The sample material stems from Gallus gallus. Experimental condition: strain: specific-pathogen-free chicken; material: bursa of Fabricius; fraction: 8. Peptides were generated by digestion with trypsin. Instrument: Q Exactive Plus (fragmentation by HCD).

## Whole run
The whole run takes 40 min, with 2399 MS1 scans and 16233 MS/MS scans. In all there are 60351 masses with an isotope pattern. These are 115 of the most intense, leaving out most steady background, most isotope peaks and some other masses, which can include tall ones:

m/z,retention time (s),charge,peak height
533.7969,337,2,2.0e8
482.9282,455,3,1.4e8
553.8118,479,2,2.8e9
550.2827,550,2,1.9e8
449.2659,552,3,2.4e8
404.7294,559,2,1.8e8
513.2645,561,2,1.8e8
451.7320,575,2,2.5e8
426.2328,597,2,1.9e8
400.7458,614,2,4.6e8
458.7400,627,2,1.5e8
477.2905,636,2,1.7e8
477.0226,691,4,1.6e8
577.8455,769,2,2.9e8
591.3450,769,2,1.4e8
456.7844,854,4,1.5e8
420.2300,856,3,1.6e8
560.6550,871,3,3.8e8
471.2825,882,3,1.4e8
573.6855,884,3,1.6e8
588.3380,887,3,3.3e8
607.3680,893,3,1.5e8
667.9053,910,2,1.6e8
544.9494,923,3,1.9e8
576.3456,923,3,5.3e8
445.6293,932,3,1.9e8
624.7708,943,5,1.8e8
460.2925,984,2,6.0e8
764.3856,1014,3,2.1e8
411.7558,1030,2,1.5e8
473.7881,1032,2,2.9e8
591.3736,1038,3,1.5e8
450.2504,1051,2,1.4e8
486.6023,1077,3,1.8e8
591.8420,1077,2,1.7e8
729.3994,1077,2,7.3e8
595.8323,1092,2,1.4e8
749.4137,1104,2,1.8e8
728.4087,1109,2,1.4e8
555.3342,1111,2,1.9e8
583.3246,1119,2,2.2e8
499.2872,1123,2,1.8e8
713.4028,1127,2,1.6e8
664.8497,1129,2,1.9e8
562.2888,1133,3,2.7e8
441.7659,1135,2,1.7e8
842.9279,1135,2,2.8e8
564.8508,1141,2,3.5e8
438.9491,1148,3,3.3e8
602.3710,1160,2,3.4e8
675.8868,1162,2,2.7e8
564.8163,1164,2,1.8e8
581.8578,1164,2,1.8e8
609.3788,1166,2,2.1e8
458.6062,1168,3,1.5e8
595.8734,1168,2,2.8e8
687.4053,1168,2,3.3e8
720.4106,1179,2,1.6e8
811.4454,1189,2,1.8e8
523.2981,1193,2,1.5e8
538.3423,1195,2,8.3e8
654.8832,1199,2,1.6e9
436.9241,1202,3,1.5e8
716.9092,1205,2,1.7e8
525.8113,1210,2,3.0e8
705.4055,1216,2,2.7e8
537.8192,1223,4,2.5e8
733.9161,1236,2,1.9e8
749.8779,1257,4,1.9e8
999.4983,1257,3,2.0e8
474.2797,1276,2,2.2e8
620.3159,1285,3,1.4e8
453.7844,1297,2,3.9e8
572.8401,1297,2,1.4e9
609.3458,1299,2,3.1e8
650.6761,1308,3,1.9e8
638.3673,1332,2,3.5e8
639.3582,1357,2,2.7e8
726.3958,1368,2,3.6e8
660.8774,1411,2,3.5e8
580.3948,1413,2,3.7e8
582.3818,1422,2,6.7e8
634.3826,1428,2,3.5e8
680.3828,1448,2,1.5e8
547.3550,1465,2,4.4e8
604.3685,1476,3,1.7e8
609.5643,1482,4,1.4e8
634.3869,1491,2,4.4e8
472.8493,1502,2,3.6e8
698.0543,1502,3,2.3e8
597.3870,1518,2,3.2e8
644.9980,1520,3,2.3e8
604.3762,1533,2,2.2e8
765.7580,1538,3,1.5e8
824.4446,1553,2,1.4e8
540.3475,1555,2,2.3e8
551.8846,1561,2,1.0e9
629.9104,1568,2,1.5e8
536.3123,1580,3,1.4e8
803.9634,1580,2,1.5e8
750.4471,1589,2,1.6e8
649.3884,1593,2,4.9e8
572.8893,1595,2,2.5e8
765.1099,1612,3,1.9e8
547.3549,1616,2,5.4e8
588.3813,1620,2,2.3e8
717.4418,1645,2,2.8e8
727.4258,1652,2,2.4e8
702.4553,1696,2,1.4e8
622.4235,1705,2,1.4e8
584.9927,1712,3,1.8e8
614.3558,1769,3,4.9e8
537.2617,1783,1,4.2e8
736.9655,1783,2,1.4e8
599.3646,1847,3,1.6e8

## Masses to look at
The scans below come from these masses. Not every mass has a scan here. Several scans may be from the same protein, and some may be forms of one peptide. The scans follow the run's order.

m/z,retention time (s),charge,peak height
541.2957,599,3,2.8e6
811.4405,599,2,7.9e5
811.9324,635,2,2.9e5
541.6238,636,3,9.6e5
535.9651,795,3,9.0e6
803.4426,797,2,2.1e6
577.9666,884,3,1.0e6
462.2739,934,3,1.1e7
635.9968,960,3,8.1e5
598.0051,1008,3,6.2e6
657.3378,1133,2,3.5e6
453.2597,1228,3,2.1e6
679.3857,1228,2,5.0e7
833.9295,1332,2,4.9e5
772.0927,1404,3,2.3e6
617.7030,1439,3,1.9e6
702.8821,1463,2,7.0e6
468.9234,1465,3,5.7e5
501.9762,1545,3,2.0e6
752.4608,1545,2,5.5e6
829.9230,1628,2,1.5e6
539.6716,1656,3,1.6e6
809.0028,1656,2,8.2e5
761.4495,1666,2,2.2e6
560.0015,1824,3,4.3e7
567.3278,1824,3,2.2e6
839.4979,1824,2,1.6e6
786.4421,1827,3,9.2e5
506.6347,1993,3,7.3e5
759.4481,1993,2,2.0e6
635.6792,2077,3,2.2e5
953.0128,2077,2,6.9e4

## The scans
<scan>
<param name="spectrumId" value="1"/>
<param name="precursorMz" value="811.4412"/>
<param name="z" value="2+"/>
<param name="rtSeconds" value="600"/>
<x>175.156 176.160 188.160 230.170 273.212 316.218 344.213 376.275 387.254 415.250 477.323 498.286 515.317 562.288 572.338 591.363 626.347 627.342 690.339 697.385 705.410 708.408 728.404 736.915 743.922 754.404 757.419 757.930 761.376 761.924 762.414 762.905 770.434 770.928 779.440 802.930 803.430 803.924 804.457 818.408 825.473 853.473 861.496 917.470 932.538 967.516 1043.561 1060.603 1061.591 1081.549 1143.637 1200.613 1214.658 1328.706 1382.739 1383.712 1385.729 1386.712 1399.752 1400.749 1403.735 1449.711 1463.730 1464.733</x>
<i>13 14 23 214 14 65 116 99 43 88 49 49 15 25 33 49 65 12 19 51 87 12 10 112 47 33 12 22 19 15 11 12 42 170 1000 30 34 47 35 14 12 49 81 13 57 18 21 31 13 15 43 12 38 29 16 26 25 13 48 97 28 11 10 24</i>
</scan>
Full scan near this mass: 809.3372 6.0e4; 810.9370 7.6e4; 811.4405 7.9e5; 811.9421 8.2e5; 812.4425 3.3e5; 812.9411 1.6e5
Matched peaks:
376.275	y1
477.323	y2
591.363	y3
705.410	y4
861.496	y6
932.538	y7
1060.603	y8
344.213	b1
415.250	b2
562.288	b3
690.339	b4
761.376	b5
818.408	b6
917.470	b7
1043.561	y8-NH3
1143.637	y9-CH4SO
498.286	b3-CH4SO
626.347	b4-CH4SO
697.385	b5-CH4SO
754.404	b6-CH4SO
853.473	b7-CH4SO
967.516	b8-CH4SO
316.218	a1
387.254	a2
779.440	precursor-CH4SO(2+)
802.930	precursor-NH3(2+)
230.170	intact tag
803.430	precursor-NH3(2+) M+1
Shortlist: {"(tmt)-NAM(ox)QAGVNNTK(tmt)": "very high"}

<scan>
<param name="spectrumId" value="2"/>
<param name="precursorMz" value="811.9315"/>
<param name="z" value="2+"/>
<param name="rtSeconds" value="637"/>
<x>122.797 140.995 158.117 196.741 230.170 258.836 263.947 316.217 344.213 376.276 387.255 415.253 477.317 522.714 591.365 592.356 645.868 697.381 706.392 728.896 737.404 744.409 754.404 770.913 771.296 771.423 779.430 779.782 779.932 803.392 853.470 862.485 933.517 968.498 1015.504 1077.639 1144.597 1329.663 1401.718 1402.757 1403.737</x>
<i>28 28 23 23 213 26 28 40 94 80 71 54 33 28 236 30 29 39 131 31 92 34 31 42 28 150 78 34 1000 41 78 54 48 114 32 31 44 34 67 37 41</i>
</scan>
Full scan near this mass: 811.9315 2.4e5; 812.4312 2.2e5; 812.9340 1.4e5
Against scan 1, the neutral mass is about 0.98 Da heavier. Recurring here: scan 1's b1, b2, y1, y2 and y3. Shifted by that mass: scan 1's y4 to 706.392, y6 to 862.485, y7 to 933.517.
Matched peaks:
376.276	y1
477.317	y2
591.365	y3
706.392	y4
862.485	y6
933.517	y7
344.213	b1
415.253	b2
697.381	b5-CH4SO
754.404	b6-CH4SO
853.470	b7-CH4SO
968.498	b8-CH4SO
316.217	a1
387.255	a2
779.932	precursor-CH4SO(2+)
230.170	intact tag
Shortlist: {"(tmt)-NAM(ox)QAGVN(deam)NTK(tmt)": "high"}

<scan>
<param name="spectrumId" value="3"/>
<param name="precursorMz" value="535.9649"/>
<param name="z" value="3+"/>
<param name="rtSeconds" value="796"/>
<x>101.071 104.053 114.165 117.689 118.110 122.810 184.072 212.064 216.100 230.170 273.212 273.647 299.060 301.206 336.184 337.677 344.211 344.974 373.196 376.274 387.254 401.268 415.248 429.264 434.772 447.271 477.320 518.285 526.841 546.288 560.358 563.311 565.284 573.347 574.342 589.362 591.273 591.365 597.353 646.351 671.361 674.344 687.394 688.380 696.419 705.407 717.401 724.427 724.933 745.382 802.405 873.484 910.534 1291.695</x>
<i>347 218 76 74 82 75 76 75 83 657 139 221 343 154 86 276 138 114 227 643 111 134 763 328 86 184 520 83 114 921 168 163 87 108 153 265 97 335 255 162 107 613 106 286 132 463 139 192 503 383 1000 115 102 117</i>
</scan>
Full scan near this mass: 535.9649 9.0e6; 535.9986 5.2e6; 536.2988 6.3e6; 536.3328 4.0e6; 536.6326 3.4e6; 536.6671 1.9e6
Relative to scan 1, this peptide measures about 15.99 Da lighter. Recurring here: that scan's b1, b2, y1, y2, y3 and y4. Moved by the same mass: that scan's b3 to 546.288, b4 to 674.344, b5 to 745.382, b6 to 802.405.
Matched peaks:
376.274	y1
477.320	y2
591.365	y3
705.407	y4
344.211	b1
415.248	b2
546.288	b3
674.344	b4
745.382	b5
802.405	b6
573.347	y3-H2O
574.342	y3-NH3
687.394	y4-H2O
688.380	y4-NH3
387.254	a2
646.351	a4
101.071	imm(Q)
104.053	imm(M)
230.170	intact tag
Shortlist: {"(tmt)-NAMQAGVNNTK(tmt)": "very high"}

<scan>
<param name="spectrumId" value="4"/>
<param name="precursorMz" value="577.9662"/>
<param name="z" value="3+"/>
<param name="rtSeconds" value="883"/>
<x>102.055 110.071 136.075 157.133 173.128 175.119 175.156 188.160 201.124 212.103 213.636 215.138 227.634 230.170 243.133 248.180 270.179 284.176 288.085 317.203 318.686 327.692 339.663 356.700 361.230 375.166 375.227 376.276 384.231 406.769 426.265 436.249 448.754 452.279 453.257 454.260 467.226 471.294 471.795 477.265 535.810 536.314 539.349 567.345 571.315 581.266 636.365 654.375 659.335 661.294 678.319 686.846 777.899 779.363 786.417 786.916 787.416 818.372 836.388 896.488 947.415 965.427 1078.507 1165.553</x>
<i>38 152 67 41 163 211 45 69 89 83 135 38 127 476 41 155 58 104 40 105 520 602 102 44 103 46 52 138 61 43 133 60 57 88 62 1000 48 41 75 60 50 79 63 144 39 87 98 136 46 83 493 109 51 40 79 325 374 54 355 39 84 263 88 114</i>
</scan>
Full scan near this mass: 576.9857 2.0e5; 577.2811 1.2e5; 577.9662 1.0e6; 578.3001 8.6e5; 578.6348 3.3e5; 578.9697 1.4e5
Matched peaks:
175.119	y1
467.226	y3
581.266	y4
678.319	y5
339.663	y5(2+)
779.363	y6
836.388	y7
965.427	y8
1078.507	y9
1165.553	y10
317.203	b1
454.260	b2
227.634	b2(2+)
567.345	b3
284.176	b3(2+)
654.375	b4
327.692	b4(2+)
384.231	b5(2+)
448.754	b6(2+)
477.265	b7(2+)
661.294	y5-NH3
818.372	y7-H2O
947.415	y8-H2O
436.249	b2-H2O
636.365	b4-H2O
318.686	b4-H2O(2+)
375.227	b5-H2O(2+)
426.265	a2
539.349	a3
173.128	int(IS-CO)
201.124	int(IS)
212.103	int(PN)
215.138	int(LE-CO)
243.133	int(LE)
375.166	int(PNY)
102.055	imm(E)
110.071	imm(H)
136.075	imm(Y)
230.170	intact tag
Shortlist: {"(tmt)-SHISLEGTPNYER": "very high"}

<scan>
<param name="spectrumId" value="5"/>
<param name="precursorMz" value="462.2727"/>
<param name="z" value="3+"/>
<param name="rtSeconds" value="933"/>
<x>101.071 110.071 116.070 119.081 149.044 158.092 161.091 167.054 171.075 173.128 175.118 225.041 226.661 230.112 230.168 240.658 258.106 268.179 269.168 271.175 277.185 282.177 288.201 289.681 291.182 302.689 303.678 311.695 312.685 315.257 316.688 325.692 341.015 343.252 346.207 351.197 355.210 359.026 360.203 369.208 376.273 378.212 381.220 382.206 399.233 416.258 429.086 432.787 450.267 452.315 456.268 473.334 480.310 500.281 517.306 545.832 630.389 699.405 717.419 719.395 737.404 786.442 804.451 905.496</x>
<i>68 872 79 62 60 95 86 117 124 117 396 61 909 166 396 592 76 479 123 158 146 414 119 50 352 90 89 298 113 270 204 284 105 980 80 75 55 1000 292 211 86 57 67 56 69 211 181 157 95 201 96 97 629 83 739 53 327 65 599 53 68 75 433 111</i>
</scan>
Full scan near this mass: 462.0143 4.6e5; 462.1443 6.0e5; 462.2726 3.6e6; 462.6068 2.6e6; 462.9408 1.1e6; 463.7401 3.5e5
Matched peaks:
175.118	y1
288.201	y2
416.258	y3
517.306	y4
630.389	y5
717.419	y6
804.451	y7
905.496	y8
343.252	b1
480.310	b2
240.658	b2(2+)
291.182	b3(2+)
378.212	b5(2+)
158.092	y1-NH3
271.175	y2-NH3
399.233	y3-NH3
500.281	y4-NH3
699.405	y6-H2O
786.442	y7-H2O
282.177	b3-H2O(2+)
325.692	b4-H2O(2+)
737.404	b5-H2O
369.208	b5-H2O(2+)
315.257	a1
452.315	a2
456.268	precursor-H2O(3+)
230.112	int(TQ)
101.071	imm(Q)
110.071	imm(H)
230.168	intact tag
Shortlist: {"(tmt)-LHTSSLTQIR": "high"}

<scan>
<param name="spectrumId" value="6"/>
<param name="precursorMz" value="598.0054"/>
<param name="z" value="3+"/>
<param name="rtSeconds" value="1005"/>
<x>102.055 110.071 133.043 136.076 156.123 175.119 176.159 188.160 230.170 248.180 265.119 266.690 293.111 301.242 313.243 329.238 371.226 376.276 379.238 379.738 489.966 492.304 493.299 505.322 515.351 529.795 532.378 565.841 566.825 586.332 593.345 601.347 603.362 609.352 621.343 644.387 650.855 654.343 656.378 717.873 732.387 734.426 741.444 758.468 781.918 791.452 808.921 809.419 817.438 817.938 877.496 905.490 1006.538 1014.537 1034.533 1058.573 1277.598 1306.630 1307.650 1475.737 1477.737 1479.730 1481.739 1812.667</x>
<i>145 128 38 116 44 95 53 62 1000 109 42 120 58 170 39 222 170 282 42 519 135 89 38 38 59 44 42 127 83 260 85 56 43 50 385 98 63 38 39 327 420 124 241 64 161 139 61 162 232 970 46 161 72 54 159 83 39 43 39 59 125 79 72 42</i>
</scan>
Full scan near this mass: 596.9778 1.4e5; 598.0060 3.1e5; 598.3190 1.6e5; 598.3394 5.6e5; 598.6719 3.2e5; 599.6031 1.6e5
Matched peaks:
376.276	y1
532.378	y2
266.690	y2(2+)
758.468	y4
379.738	y4(2+)
1058.573	y7
529.795	y7(2+)
586.332	y8(2+)
650.855	y9(2+)
732.387	y10(2+)
329.238	b1
492.304	b2
621.343	b3
734.426	b4
791.452	b5
905.490	b6
1034.533	b7
515.351	y2-NH3
644.387	y3-NH3
741.444	y4-NH3
371.226	y4-NH3(2+)
301.242	a1
593.345	a3
877.496	a6
1006.538	a7
265.119	int(YE-CO)
293.111	int(YE)
102.055	imm(E)
136.076	imm(Y)
230.170	intact tag
Shortlist: {"(tmt)-VYELGNEPERK(tmt)": "very high"}

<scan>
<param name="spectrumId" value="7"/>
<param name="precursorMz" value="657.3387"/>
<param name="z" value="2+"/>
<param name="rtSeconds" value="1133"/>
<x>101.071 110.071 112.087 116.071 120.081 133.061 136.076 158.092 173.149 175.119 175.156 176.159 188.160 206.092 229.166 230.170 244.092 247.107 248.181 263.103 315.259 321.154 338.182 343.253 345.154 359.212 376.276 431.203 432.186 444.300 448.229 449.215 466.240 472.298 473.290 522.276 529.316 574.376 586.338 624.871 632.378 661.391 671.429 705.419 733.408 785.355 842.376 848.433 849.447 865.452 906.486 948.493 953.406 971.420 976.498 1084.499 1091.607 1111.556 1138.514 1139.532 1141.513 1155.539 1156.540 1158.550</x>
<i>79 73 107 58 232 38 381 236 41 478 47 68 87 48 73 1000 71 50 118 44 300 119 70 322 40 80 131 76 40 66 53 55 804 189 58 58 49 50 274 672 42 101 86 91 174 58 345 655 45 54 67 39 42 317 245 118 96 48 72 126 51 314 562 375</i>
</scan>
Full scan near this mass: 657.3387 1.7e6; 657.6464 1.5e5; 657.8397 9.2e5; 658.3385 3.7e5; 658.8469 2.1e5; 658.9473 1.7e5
Matched peaks:
175.119	y1
338.182	y2
466.240	y3
785.355	y6
842.376	y7
971.420	y8
343.253	b1
472.298	b2
529.316	b3
586.338	b4
733.408	b5
848.433	b6
976.498	b7
158.092	y1-NH3
321.154	y2-NH3
448.229	y3-H2O
449.215	y3-NH3
953.406	y8-H2O
315.259	a1
444.300	a2
948.493	a7
244.092	int(DQ)
263.103	int(FD)
101.071	imm(Q)
112.087	imm(R-NH3)
120.081	imm(F)
136.076	imm(Y)
230.170	intact tag
Shortlist: {"(tmt)-IEGGFDQYR": "very high"}

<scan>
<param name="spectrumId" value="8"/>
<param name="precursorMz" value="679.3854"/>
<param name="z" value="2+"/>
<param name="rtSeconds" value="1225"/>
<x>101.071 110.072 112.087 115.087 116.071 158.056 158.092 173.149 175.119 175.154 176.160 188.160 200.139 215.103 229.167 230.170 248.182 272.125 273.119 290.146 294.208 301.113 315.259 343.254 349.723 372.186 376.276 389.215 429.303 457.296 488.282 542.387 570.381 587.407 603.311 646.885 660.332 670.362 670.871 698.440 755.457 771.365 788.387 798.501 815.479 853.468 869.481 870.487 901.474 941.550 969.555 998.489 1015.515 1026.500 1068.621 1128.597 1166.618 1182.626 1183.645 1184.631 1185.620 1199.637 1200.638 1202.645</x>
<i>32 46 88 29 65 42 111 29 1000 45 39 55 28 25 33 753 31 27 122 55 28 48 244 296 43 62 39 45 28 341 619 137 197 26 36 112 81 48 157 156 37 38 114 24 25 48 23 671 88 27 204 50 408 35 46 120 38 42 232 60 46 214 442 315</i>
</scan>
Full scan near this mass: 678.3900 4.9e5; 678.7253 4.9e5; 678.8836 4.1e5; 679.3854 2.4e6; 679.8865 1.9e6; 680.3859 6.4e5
Matched peaks:
175.119	y1
290.146	y2
389.215	y3
488.282	y4
603.311	y5
660.332	y6
788.387	y7
901.474	y8
1015.515	y9
343.254	b1
457.296	b2
570.381	b3
698.440	b4
755.457	b5
870.487	b6
969.555	b7
1068.621	b8
1183.645	b9
158.092	y1-NH3
273.119	y2-NH3
372.186	y3-NH3
771.365	y7-NH3
998.489	y9-NH3
853.468	b6-NH3
1166.618	b9-NH3
315.259	a1
429.303	a2
542.387	a3
670.871	precursor-NH3(2+)
215.103	int(DV)
272.125	int(GDV)
301.113	int(QGD)
101.071	imm(Q)
112.087	imm(R-NH3)
230.170	intact tag
Shortlist: {"(tmt)-INIQGDVVDR": "very high"}

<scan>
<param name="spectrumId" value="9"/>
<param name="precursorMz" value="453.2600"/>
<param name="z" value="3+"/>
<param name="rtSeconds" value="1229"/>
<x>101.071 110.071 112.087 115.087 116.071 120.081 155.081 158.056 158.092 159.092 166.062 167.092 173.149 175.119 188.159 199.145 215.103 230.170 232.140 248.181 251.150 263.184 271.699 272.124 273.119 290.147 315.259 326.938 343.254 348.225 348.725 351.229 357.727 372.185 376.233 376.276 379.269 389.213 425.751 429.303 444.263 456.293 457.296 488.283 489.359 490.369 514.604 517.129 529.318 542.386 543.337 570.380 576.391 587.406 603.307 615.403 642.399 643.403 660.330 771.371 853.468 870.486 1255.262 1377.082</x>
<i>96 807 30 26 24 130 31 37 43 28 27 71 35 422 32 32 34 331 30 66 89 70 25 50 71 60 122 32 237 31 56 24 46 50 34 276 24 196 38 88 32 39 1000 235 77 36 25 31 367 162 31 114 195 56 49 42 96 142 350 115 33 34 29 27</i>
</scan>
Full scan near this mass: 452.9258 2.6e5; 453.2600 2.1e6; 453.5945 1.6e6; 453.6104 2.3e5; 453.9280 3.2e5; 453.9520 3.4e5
Same neutral mass as scan 8, in a different charge state and at about the same time. The peaks in common include that scan's b3, b6, y1, y2, y3, y4, y5 and y6.
Matched peaks:
175.119	y1
290.147	y2
389.213	y3
488.283	y4
603.307	y5
660.330	y6
343.254	b1
457.296	b2
570.380	b3
870.486	b6
158.092	y1-NH3
273.119	y2-NH3
372.185	y3-NH3
853.468	b6-NH3
315.259	a1
429.303	a2
542.386	a3
199.145	int(VV)
215.103	int(DV)
272.124	int(GDV)
101.071	imm(Q)
112.087	imm(R-NH3)
230.170	intact tag
Shortlist: {"(tmt)-INIQGDVVDR": "very high"}

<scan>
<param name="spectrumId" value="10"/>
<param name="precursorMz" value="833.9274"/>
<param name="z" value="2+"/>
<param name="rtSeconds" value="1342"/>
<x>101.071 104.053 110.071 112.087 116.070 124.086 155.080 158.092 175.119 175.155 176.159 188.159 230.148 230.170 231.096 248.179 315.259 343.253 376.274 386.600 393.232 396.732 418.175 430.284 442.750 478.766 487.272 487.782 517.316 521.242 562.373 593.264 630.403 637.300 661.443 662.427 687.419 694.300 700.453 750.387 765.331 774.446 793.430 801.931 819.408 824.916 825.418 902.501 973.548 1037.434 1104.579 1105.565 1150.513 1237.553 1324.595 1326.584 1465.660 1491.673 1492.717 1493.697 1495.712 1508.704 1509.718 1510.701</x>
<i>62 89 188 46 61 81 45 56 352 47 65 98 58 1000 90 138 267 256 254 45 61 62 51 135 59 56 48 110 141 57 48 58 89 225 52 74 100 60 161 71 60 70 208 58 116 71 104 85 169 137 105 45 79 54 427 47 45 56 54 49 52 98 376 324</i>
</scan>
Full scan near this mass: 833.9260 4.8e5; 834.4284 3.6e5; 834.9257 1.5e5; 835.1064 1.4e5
Matched peaks:
175.119	y1
694.300	y5
765.331	y6
1037.434	y9
1150.513	y10
1237.553	y11
1324.595	y12
343.253	b1
430.284	b2
517.316	b3
630.403	b4
687.419	b5
774.446	b6
902.501	b7
973.548	b8
1104.579	b9
1492.717	b12
158.092	y1-NH3
418.175	y3-NH3
315.259	a1
824.916	precursor-H2O(2+)
825.418	precursor-NH3(2+)
101.071	imm(Q)
104.053	imm(M)
112.087	imm(R-NH3)
230.170	intact tag
Shortlist: {"(tmt)-ISSLGSQAMQMER": "very high"}

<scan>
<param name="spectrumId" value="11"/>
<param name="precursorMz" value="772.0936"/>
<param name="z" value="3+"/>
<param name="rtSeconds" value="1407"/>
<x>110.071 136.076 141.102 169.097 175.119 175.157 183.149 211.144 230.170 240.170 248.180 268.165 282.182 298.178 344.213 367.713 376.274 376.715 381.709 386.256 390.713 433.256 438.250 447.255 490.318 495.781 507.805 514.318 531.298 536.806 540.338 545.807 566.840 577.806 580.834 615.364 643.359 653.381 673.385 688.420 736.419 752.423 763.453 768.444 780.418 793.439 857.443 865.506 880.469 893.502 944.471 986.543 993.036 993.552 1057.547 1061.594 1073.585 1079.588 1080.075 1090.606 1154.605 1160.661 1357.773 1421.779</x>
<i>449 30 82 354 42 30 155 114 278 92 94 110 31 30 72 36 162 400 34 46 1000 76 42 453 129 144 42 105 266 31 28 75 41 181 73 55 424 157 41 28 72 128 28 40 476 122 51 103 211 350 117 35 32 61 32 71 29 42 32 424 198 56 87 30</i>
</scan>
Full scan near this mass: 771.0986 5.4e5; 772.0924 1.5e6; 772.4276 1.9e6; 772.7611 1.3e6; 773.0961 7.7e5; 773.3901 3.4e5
Matched peaks:
376.274	y1
490.318	y2
653.381	y3
857.443	y5
944.471	y6
1057.547	y7
1154.605	y8
577.806	y8(2+)
386.256	b2
514.318	b3
643.359	b4
780.418	b5
390.713	b5(2+)
893.502	b6
447.255	b6(2+)
495.781	b7(2+)
1061.594	b8
531.298	b8(2+)
1160.661	b9
580.834	b9(2+)
736.419	y4-CH4SO
793.439	y5-CH4SO
880.469	y6-CH4SO
993.552	y7-CH4SO
1090.606	y8-CH4SO
545.807	y8-CH4SO(2+)
1357.773	y11-CH4SO
381.709	b5-H2O(2+)
438.250	b6-H2O(2+)
615.364	a4
752.423	a5
865.506	a6
141.102	int(PA-CO)
169.097	int(PA)
183.149	int(LP-CO)
211.144	int(LP)
268.165	int(PAV)
282.182	int(LPA)
298.178	int(PLS)
110.071	imm(H)
136.076	imm(Y)
230.170	intact tag
Shortlist: {"(tmt)-GVQEHLPAVPLSGM(ox)YNK(tmt)": "very high"}

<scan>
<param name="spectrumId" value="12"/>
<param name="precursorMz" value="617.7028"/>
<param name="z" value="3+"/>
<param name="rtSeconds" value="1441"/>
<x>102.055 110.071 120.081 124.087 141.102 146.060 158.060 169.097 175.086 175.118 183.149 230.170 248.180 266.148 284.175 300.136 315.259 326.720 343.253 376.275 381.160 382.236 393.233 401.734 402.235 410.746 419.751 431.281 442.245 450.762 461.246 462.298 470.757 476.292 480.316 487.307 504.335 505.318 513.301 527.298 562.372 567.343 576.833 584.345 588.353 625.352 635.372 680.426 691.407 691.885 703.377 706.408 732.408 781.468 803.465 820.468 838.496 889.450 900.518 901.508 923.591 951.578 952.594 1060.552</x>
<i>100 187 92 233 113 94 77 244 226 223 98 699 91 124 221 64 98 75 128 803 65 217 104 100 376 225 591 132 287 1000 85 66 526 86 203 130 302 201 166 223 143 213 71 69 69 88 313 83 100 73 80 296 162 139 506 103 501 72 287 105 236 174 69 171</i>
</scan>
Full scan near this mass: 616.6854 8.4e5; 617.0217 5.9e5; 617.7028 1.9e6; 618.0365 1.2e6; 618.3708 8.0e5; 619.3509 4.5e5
Matched peaks:
376.275	y1
504.335	y2
635.372	y3
706.408	y4
803.465	y5
402.235	y5(2+)
900.518	y6
450.762	y6(2+)
343.253	b1
480.316	b2
567.343	b3
284.175	b3(2+)
680.426	b4
781.468	b5
838.496	b6
419.751	b6(2+)
951.578	b7
476.292	b7(2+)
487.307	y2-NH3
442.245	y6-NH3(2+)
527.298	y8-NH3(2+)
462.298	b2-H2O
382.236	b5-H2O(2+)
410.746	b6-H2O(2+)
315.259	a1
923.591	a7
141.102	int(PA-CO)
169.097	int(PA)
266.148	int(PPA)
300.136	int(PAM)
110.071	imm(H)
230.170	intact tag
Shortlist: {"(tmt)-IHSLTGLPPAMQK(tmt)": "very high"}

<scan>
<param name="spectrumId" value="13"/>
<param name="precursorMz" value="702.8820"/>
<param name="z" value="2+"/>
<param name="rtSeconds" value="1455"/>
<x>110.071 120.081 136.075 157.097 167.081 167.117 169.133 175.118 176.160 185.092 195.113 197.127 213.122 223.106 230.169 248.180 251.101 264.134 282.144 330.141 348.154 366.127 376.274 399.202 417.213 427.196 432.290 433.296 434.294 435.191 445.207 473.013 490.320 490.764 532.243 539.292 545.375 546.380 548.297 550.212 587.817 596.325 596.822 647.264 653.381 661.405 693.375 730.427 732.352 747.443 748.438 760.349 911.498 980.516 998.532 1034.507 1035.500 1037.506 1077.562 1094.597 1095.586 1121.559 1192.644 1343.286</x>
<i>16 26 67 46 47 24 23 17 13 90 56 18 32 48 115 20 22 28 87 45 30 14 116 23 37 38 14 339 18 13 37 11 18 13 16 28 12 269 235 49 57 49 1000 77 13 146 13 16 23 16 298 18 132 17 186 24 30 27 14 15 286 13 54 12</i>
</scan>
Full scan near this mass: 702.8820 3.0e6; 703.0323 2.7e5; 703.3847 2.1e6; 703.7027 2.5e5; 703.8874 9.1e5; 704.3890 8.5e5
Matched peaks:
376.274	y1
433.296	y2
546.380	y3
661.405	y4
748.438	y5
911.498	y6
998.532	y7
1095.586	y8
548.297	y8(2+)
1192.644	y9
596.822	y9(2+)
213.122	b2
730.427	y5-H2O
980.516	y7-H2O
490.764	y7-H2O(2+)
539.292	y8-H2O(2+)
587.817	y9-H2O(2+)
195.113	b2-H2O
157.097	int(PS-CO)
167.081	int(PS-H2O)
169.133	int(VP-CO)
185.092	int(PS)
197.127	int(VP)
223.106	int(SY-CO)
251.101	int(SY)
264.134	int(PPS-H2O)
282.144	int(PPS)
330.141	int(PSY-H2O)
348.154	int(PSY)
366.127	int(YSD)
445.207	int(PPSY)
550.212	int(PSYSD)
647.264	int(PPSYSD)
136.075	imm(Y)
230.169	intact tag
Shortlist: {"(ac)-AVPPSYSDLGK(tmt)": "very high"}

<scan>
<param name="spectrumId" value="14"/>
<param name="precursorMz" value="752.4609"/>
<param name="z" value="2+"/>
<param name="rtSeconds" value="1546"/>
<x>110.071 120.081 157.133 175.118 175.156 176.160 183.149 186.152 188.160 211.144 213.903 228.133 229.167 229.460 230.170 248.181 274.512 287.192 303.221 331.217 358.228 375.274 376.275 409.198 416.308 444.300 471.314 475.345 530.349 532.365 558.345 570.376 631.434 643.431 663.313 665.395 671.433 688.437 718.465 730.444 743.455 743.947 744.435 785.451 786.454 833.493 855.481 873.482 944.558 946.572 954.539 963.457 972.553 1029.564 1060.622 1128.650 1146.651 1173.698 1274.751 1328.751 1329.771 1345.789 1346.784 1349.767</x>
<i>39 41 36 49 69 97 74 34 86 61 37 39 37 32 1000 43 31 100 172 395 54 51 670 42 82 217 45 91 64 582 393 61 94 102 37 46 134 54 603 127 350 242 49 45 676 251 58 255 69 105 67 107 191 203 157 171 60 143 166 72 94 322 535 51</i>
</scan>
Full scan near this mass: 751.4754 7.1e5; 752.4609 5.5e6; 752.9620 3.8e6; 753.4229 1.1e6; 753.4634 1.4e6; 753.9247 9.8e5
Matched peaks:
376.275	y1
475.345	y2
532.365	y3
631.434	y4
718.465	y5
833.493	y6
946.572	y7
1060.622	y8
1173.698	y9
331.217	b1
444.300	b2
558.345	b3
671.433	b4
786.454	b5
873.482	b6
972.553	b7
1029.564	b8
1128.650	b9
855.481	b6-H2O
954.539	b7-H2O
303.221	a1
416.308	a2
530.349	a3
643.431	a4
944.558	a7
743.455	precursor-H2O(2+)
743.947	precursor-NH3(2+)
228.133	int(LN)
230.170	intact tag
Shortlist: {"(tmt)-TLNLDSVGVK(tmt)": "very high"}

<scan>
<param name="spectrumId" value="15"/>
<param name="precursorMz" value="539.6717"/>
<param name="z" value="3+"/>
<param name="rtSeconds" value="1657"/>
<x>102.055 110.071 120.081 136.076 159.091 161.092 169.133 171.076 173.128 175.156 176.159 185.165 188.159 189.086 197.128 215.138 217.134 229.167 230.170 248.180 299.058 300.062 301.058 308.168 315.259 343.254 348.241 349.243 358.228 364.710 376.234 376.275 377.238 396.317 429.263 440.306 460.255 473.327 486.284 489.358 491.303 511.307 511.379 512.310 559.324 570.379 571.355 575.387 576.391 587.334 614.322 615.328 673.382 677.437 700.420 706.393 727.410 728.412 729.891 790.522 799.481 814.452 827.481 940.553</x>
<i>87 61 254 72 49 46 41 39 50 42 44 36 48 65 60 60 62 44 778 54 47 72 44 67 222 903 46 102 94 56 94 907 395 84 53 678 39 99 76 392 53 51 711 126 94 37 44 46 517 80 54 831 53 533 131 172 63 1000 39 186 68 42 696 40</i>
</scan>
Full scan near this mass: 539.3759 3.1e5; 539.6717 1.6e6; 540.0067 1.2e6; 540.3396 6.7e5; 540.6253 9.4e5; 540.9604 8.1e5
Matched peaks:
376.275	y1
489.358	y2
576.391	y3
677.437	y4
790.522	y5
358.228	b1
429.263	b2
486.284	b3
615.328	b4
728.412	b5
827.481	b6
587.334	a4
700.420	a5
799.481	a6
161.092	int(TS-CO)
171.076	int(TS-H2O)
189.086	int(TS)
197.128	int(IT-H2O)
215.138	int(IT)
102.055	imm(E)
230.170	intact tag
Shortlist: {"(tmt)-QAGELVITSLK(tmt)": "very high"}

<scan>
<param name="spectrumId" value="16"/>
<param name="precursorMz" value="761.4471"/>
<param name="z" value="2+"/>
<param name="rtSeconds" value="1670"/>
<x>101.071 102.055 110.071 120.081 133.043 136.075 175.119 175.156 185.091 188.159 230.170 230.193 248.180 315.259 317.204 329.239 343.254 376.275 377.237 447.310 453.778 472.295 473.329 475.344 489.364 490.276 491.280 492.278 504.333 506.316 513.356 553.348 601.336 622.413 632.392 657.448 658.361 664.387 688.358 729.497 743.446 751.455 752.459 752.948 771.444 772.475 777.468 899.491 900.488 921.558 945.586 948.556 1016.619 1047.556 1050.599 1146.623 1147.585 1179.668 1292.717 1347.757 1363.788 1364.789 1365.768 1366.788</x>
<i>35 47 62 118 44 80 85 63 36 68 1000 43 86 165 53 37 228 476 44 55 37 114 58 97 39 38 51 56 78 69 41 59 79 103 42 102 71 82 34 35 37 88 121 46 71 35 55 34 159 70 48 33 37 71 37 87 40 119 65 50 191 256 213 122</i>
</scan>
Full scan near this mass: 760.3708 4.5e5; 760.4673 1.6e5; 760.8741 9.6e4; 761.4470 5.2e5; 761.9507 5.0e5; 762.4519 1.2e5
Matched peaks:
376.275	y1
475.344	y2
622.413	y3
751.455	y4
921.558	y6
1050.599	y7
343.254	b1
472.295	b2
601.336	b3
658.361	b4
771.444	b5
900.488	b6
1047.556	b7
1146.623	b8
315.259	a1
743.446	a5
102.055	imm(E)
120.081	imm(F)
230.170	intact tag
Shortlist: {"(tmt)-IEEGIEFVK(tmt)": "very high"}

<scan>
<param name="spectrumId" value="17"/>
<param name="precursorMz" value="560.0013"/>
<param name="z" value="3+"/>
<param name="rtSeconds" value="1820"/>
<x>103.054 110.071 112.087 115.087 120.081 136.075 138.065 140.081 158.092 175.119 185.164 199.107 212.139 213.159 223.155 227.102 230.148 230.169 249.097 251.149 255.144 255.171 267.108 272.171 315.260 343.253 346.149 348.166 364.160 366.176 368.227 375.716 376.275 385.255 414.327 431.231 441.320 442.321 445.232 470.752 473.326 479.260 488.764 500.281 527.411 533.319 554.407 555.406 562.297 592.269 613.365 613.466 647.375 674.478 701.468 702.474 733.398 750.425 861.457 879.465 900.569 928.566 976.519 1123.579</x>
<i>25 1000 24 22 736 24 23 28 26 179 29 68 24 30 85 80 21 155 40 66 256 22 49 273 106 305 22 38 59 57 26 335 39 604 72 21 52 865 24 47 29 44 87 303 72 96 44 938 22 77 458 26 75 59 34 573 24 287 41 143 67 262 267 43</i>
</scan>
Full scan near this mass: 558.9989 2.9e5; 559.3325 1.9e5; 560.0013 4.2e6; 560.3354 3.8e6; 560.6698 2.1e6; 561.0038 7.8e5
Matched peaks:
175.119	y1
272.171	y2
385.255	y3
500.281	y4
613.365	y5
750.425	y6
375.716	y6(2+)
879.465	y7
976.519	y8
488.764	y8(2+)
1123.579	y9
562.297	y9(2+)
343.253	b1
442.321	b2
555.406	b3
702.474	b4
928.566	b6
533.319	b7(2+)
647.375	b9(2+)
158.092	y1-NH3
255.144	y2-NH3
368.227	y3-NH3
733.398	y6-NH3
861.457	y7-H2O
431.231	y7-H2O(2+)
315.260	a1
414.327	a2
527.411	a3
674.478	a4
900.569	a6
185.164	int(VI-CO)
199.107	int(PE-CO)
213.159	int(VI)
223.155	int(HL-CO)
227.102	int(PE)
249.097	int(EH-H2O)
251.149	int(HL)
267.108	int(EH)
346.149	int(PEH-H2O)
364.160	int(PEH)
366.176	int(HLD)
479.260	int(HLDI)
592.269	int(PEHLD)
110.071	imm(H)
112.087	imm(R-NH3)
120.081	imm(F)
230.169	intact tag
Shortlist: {"(tmt)-IVIFPEHLDIPR": "very high"}

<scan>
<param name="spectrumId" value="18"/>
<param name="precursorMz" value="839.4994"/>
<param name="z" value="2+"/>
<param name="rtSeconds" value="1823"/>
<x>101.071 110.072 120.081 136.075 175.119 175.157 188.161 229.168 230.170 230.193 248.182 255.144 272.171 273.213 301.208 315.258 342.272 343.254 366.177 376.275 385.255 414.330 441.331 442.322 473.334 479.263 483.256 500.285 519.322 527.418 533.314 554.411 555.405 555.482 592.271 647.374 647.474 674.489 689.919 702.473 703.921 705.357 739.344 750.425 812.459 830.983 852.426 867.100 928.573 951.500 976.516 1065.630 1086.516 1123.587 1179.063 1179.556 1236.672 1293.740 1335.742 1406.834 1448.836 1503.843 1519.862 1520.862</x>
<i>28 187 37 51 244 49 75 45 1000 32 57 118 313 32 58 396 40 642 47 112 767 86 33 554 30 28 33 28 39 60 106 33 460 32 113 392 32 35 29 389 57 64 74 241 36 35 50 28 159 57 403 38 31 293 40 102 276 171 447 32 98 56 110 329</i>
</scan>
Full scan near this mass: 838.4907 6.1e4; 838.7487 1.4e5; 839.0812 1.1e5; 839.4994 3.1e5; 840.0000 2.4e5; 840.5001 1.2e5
The same neutral mass as scan 17, at another charge and at about the same time. Recurring here: scan 17's b9(2+), y1, y2, y3, y4, y6, y8 and y9.
Matched peaks:
175.119	y1
272.171	y2
385.255	y3
500.285	y4
750.425	y6
976.516	y8
1123.587	y9
1236.672	y10
1335.742	y11
343.254	b1
442.322	b2
555.405	b3
702.473	b4
928.573	b6
1065.630	b7
533.314	b7(2+)
1293.740	b9
647.374	b9(2+)
1406.834	b10
703.921	b10(2+)
255.144	y2-NH3
483.256	y4-NH3
315.258	a1
414.330	a2
830.983	precursor-NH3(2+)
366.177	int(HLD)
479.263	int(HLDI)
592.271	int(PEHLD)
705.357	int(PEHLDI)
110.072	imm(H)
120.081	imm(F)
230.170	intact tag
Shortlist: {"(tmt)-IVIFPEHLDIPR": "very high"}

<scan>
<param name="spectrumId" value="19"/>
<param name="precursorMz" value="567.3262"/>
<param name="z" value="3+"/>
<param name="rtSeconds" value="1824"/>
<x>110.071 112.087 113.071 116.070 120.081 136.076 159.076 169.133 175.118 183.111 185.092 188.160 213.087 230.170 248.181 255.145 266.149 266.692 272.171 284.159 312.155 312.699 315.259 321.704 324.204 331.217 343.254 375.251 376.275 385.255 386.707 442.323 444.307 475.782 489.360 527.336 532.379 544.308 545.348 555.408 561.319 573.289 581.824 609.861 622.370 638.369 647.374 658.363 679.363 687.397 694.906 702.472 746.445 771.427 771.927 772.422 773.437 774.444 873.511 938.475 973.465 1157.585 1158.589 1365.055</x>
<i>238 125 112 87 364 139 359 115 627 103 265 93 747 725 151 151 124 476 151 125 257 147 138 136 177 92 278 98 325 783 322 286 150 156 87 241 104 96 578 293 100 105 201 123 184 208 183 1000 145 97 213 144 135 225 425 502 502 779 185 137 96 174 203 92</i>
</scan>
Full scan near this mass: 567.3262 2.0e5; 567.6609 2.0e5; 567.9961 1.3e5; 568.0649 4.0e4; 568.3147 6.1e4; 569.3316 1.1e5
Matched peaks: -
Shortlist: unknown

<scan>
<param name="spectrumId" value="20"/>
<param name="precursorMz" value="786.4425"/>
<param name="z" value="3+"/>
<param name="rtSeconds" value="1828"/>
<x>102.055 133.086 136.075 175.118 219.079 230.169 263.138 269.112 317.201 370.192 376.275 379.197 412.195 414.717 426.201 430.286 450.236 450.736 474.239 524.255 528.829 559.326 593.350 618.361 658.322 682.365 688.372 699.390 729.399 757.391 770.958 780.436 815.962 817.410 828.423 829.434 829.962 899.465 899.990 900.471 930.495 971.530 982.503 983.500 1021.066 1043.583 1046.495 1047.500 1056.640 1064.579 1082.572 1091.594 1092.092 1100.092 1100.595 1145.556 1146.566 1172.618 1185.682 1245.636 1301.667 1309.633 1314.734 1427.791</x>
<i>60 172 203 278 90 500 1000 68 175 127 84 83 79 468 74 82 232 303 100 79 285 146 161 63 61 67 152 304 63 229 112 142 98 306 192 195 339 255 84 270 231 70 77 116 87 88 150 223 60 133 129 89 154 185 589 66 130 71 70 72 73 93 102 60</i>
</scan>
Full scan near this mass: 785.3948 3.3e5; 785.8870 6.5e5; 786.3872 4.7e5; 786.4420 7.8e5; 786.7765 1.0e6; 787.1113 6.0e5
Matched peaks:
175.118	y1
699.390	y5
1056.640	y6
528.829	y6(2+)
1185.682	y7
593.350	y7(2+)
1314.734	y8
770.958	y10(2+)
899.990	y12(2+)
1021.066	y14(2+)
317.201	b1
430.286	b2
559.326	b3
688.372	b4
817.410	b5
930.495	b6
1043.583	b7
1172.618	b8
1301.667	b9
829.962	b10(2+)
971.530	b12(2+)
1092.092	b14(2+)
682.365	y5-NH3
780.436	precursor-H2O(3+)
412.195	int(PWQ)
102.055	imm(E)
230.169	intact tag
Shortlist: {"(tmt)-SLEEELLEEK(tmt)PWQLR": "very high"}

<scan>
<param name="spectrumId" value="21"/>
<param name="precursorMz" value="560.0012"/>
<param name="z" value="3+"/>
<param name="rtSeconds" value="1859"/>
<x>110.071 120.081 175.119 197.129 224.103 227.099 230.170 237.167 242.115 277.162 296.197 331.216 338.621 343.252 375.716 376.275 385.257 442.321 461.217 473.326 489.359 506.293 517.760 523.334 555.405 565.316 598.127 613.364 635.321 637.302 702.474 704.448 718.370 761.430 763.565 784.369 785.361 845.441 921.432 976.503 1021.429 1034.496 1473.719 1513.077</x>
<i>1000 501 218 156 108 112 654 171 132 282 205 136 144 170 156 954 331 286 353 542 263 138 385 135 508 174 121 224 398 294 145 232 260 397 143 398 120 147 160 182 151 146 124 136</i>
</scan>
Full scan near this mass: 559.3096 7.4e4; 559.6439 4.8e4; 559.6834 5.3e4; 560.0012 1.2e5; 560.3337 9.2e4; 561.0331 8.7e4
The same precursor as scan 17. The peaks in common include that scan's b1, b2, b3, b4, y1, y3, y5 and y6(2+).
Matched peaks:
175.119	y1
385.257	y3
613.364	y5
375.716	y6(2+)
343.252	b1
442.321	b2
555.405	b3
702.474	b4
110.071	imm(H)
120.081	imm(F)
230.170	intact tag
Shortlist: {"(tmt)-IVIFPEHLDIPR": "very high"}

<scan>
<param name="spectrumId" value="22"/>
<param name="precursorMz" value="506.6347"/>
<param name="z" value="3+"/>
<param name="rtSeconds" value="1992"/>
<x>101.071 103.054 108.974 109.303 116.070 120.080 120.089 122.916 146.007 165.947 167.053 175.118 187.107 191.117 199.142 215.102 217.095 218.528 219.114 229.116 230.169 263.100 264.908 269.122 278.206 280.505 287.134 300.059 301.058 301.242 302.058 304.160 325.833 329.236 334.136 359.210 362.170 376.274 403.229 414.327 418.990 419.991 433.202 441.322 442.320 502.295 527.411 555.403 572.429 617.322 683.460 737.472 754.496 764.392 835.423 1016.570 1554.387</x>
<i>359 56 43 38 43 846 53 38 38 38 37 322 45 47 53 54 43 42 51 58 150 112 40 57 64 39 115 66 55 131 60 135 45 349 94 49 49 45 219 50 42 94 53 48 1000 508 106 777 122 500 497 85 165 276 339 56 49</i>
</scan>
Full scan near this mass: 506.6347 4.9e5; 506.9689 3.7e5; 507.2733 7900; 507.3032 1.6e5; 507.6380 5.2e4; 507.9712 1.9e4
Matched peaks:
175.118	y1
304.160	y2
403.229	y3
502.295	y4
617.322	y5
764.392	y6
835.423	y7
329.236	b1
442.320	b2
555.403	b3
683.460	b4
754.496	b5
287.134	y2-NH3
737.472	b5-NH3
301.242	a1
414.327	a2
527.411	a3
187.107	int(DV-CO)
199.142	int(VV)
215.102	int(DV)
229.116	int(VE)
263.100	int(FD)
334.136	int(AFD)
362.170	int(FDV)
433.202	int(AFDV)
101.071	imm(Q)
120.080	imm(F)
230.169	intact tag
Shortlist: {"(tmt)-VLLQAFDVVER": "very high"}

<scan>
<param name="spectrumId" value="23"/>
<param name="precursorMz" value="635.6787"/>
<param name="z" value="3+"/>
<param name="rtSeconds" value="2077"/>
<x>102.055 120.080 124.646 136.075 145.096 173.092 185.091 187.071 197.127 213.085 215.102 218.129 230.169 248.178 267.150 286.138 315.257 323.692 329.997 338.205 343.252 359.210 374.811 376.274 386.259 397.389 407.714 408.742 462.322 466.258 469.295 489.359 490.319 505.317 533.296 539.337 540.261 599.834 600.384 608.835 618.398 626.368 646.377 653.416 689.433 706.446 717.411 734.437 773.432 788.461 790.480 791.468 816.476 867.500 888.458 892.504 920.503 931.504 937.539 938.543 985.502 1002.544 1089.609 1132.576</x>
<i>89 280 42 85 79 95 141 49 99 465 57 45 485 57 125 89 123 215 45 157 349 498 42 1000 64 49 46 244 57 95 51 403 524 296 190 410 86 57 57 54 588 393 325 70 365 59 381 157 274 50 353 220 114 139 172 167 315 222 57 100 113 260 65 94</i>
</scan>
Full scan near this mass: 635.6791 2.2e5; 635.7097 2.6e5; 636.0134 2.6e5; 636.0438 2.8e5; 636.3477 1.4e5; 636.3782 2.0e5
Matched peaks:
376.274	y1
539.337	y2
626.368	y3
773.432	y4
888.458	y5
985.502	y6
343.252	b1
490.319	b2
734.437	b4
791.468	b5
920.503	b6
1132.576	b8
315.257	a1
462.322	a2
706.446	a4
892.504	a6
102.055	imm(E)
120.080	imm(F)
136.075	imm(Y)
230.169	intact tag
Shortlist: {"(tmt)-LFPFGEPDFSYK(tmt)": "very high"}

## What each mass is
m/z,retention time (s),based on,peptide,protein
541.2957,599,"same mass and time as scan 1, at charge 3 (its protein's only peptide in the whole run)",(tmt)-NAM(ox)QAGVNNTK(tmt),NDUFS4 (rests on one peptide)
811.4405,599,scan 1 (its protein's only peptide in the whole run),(tmt)-NAM(ox)QAGVNNTK(tmt),NDUFS4 (rests on one peptide)
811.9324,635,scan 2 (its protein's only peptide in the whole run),(tmt)-NAM(ox)QAGVN(deam)NTK(tmt),NDUFS4 (rests on one peptide)
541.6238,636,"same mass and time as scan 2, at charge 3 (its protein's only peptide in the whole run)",(tmt)-NAM(ox)QAGVN(deam)NTK(tmt),NDUFS4 (rests on one peptide)
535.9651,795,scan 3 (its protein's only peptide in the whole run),(tmt)-NAMQAGVNNTK(tmt),NDUFS4 (rests on one peptide)
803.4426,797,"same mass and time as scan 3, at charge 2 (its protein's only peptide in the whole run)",(tmt)-NAMQAGVNNTK(tmt),NDUFS4 (rests on one peptide)
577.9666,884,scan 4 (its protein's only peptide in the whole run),(tmt)-SHISLEGTPNYER,TECPR2 (rests on one peptide)
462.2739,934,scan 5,(tmt)-LHTSSLTQIR,PPWD1
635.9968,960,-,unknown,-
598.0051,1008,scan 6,(tmt)-VYELGNEPERK(tmt),ARID1B
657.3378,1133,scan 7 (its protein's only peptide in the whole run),(tmt)-IEGGFDQYR,ABCF3 (rests on one peptide)
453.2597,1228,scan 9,(tmt)-INIQGDVVDR,ADD1
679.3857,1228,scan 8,(tmt)-INIQGDVVDR,ADD1
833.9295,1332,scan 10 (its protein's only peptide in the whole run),(tmt)-ISSLGSQAMQMER,BCR (rests on one peptide)
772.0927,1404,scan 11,(tmt)-GVQEHLPAVPLSGM(ox)YNK(tmt),UBFD1
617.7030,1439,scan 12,(tmt)-IHSLTGLPPAMQK(tmt),UBFD1
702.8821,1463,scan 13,(ac)-AVPPSYSDLGK(tmt),VDAC3
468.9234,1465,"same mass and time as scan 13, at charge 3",(ac)-AVPPSYSDLGK(tmt),VDAC3
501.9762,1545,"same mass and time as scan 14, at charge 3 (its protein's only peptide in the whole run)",(tmt)-TLNLDSVGVK(tmt),TXNRD2 (rests on one peptide)
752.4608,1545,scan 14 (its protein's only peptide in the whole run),(tmt)-TLNLDSVGVK(tmt),TXNRD2 (rests on one peptide)
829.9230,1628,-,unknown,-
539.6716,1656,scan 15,(tmt)-QAGELVITSLK(tmt),SFRP2
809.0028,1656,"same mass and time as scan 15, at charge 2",(tmt)-QAGELVITSLK(tmt),SFRP2
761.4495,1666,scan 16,(tmt)-IEEGIEFVK(tmt),PPWD1
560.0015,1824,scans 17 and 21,(tmt)-IVIFPEHLDIPR,USP5
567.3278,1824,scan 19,unknown,-
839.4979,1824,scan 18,(tmt)-IVIFPEHLDIPR,USP5
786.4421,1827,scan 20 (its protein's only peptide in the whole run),(tmt)-SLEEELLEEK(tmt)PWQLR,MPHOSPH10 (rests on one peptide)
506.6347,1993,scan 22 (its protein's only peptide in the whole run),(tmt)-VLLQAFDVVER,TGF-beta-activated kinase 1 and MAP3K7-binding protein 1 (Q5ZJW3) (rests on one peptide)
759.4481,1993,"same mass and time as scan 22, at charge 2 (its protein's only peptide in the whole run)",(tmt)-VLLQAFDVVER,TGF-beta-activated kinase 1 and MAP3K7-binding protein 1 (Q5ZJW3) (rests on one peptide)
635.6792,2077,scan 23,(tmt)-LFPFGEPDFSYK(tmt),SFRP2
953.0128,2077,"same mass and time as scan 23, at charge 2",(tmt)-LFPFGEPDFSYK(tmt),SFRP2

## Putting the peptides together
- Scans 5 and 16: 2 peptides of peptidylprolyl isomerase (PPWD1, F1NAJ2). These scans cover residues 98-106 and 200-209 of its 625 residues.
- Scans 11 and 12: 2 peptides of Ubiquitin family domain containing 1 (UBFD1, A0A8V0Z754). These scans cover residues 85-97 and 179-195 of its 284 residues.
- Scans 15 and 23: 2 peptides of Secreted frizzled-related protein 2 (SFRP2, Q9IA96). These scans cover residues 22-33 and 261-271 of its 292 residues.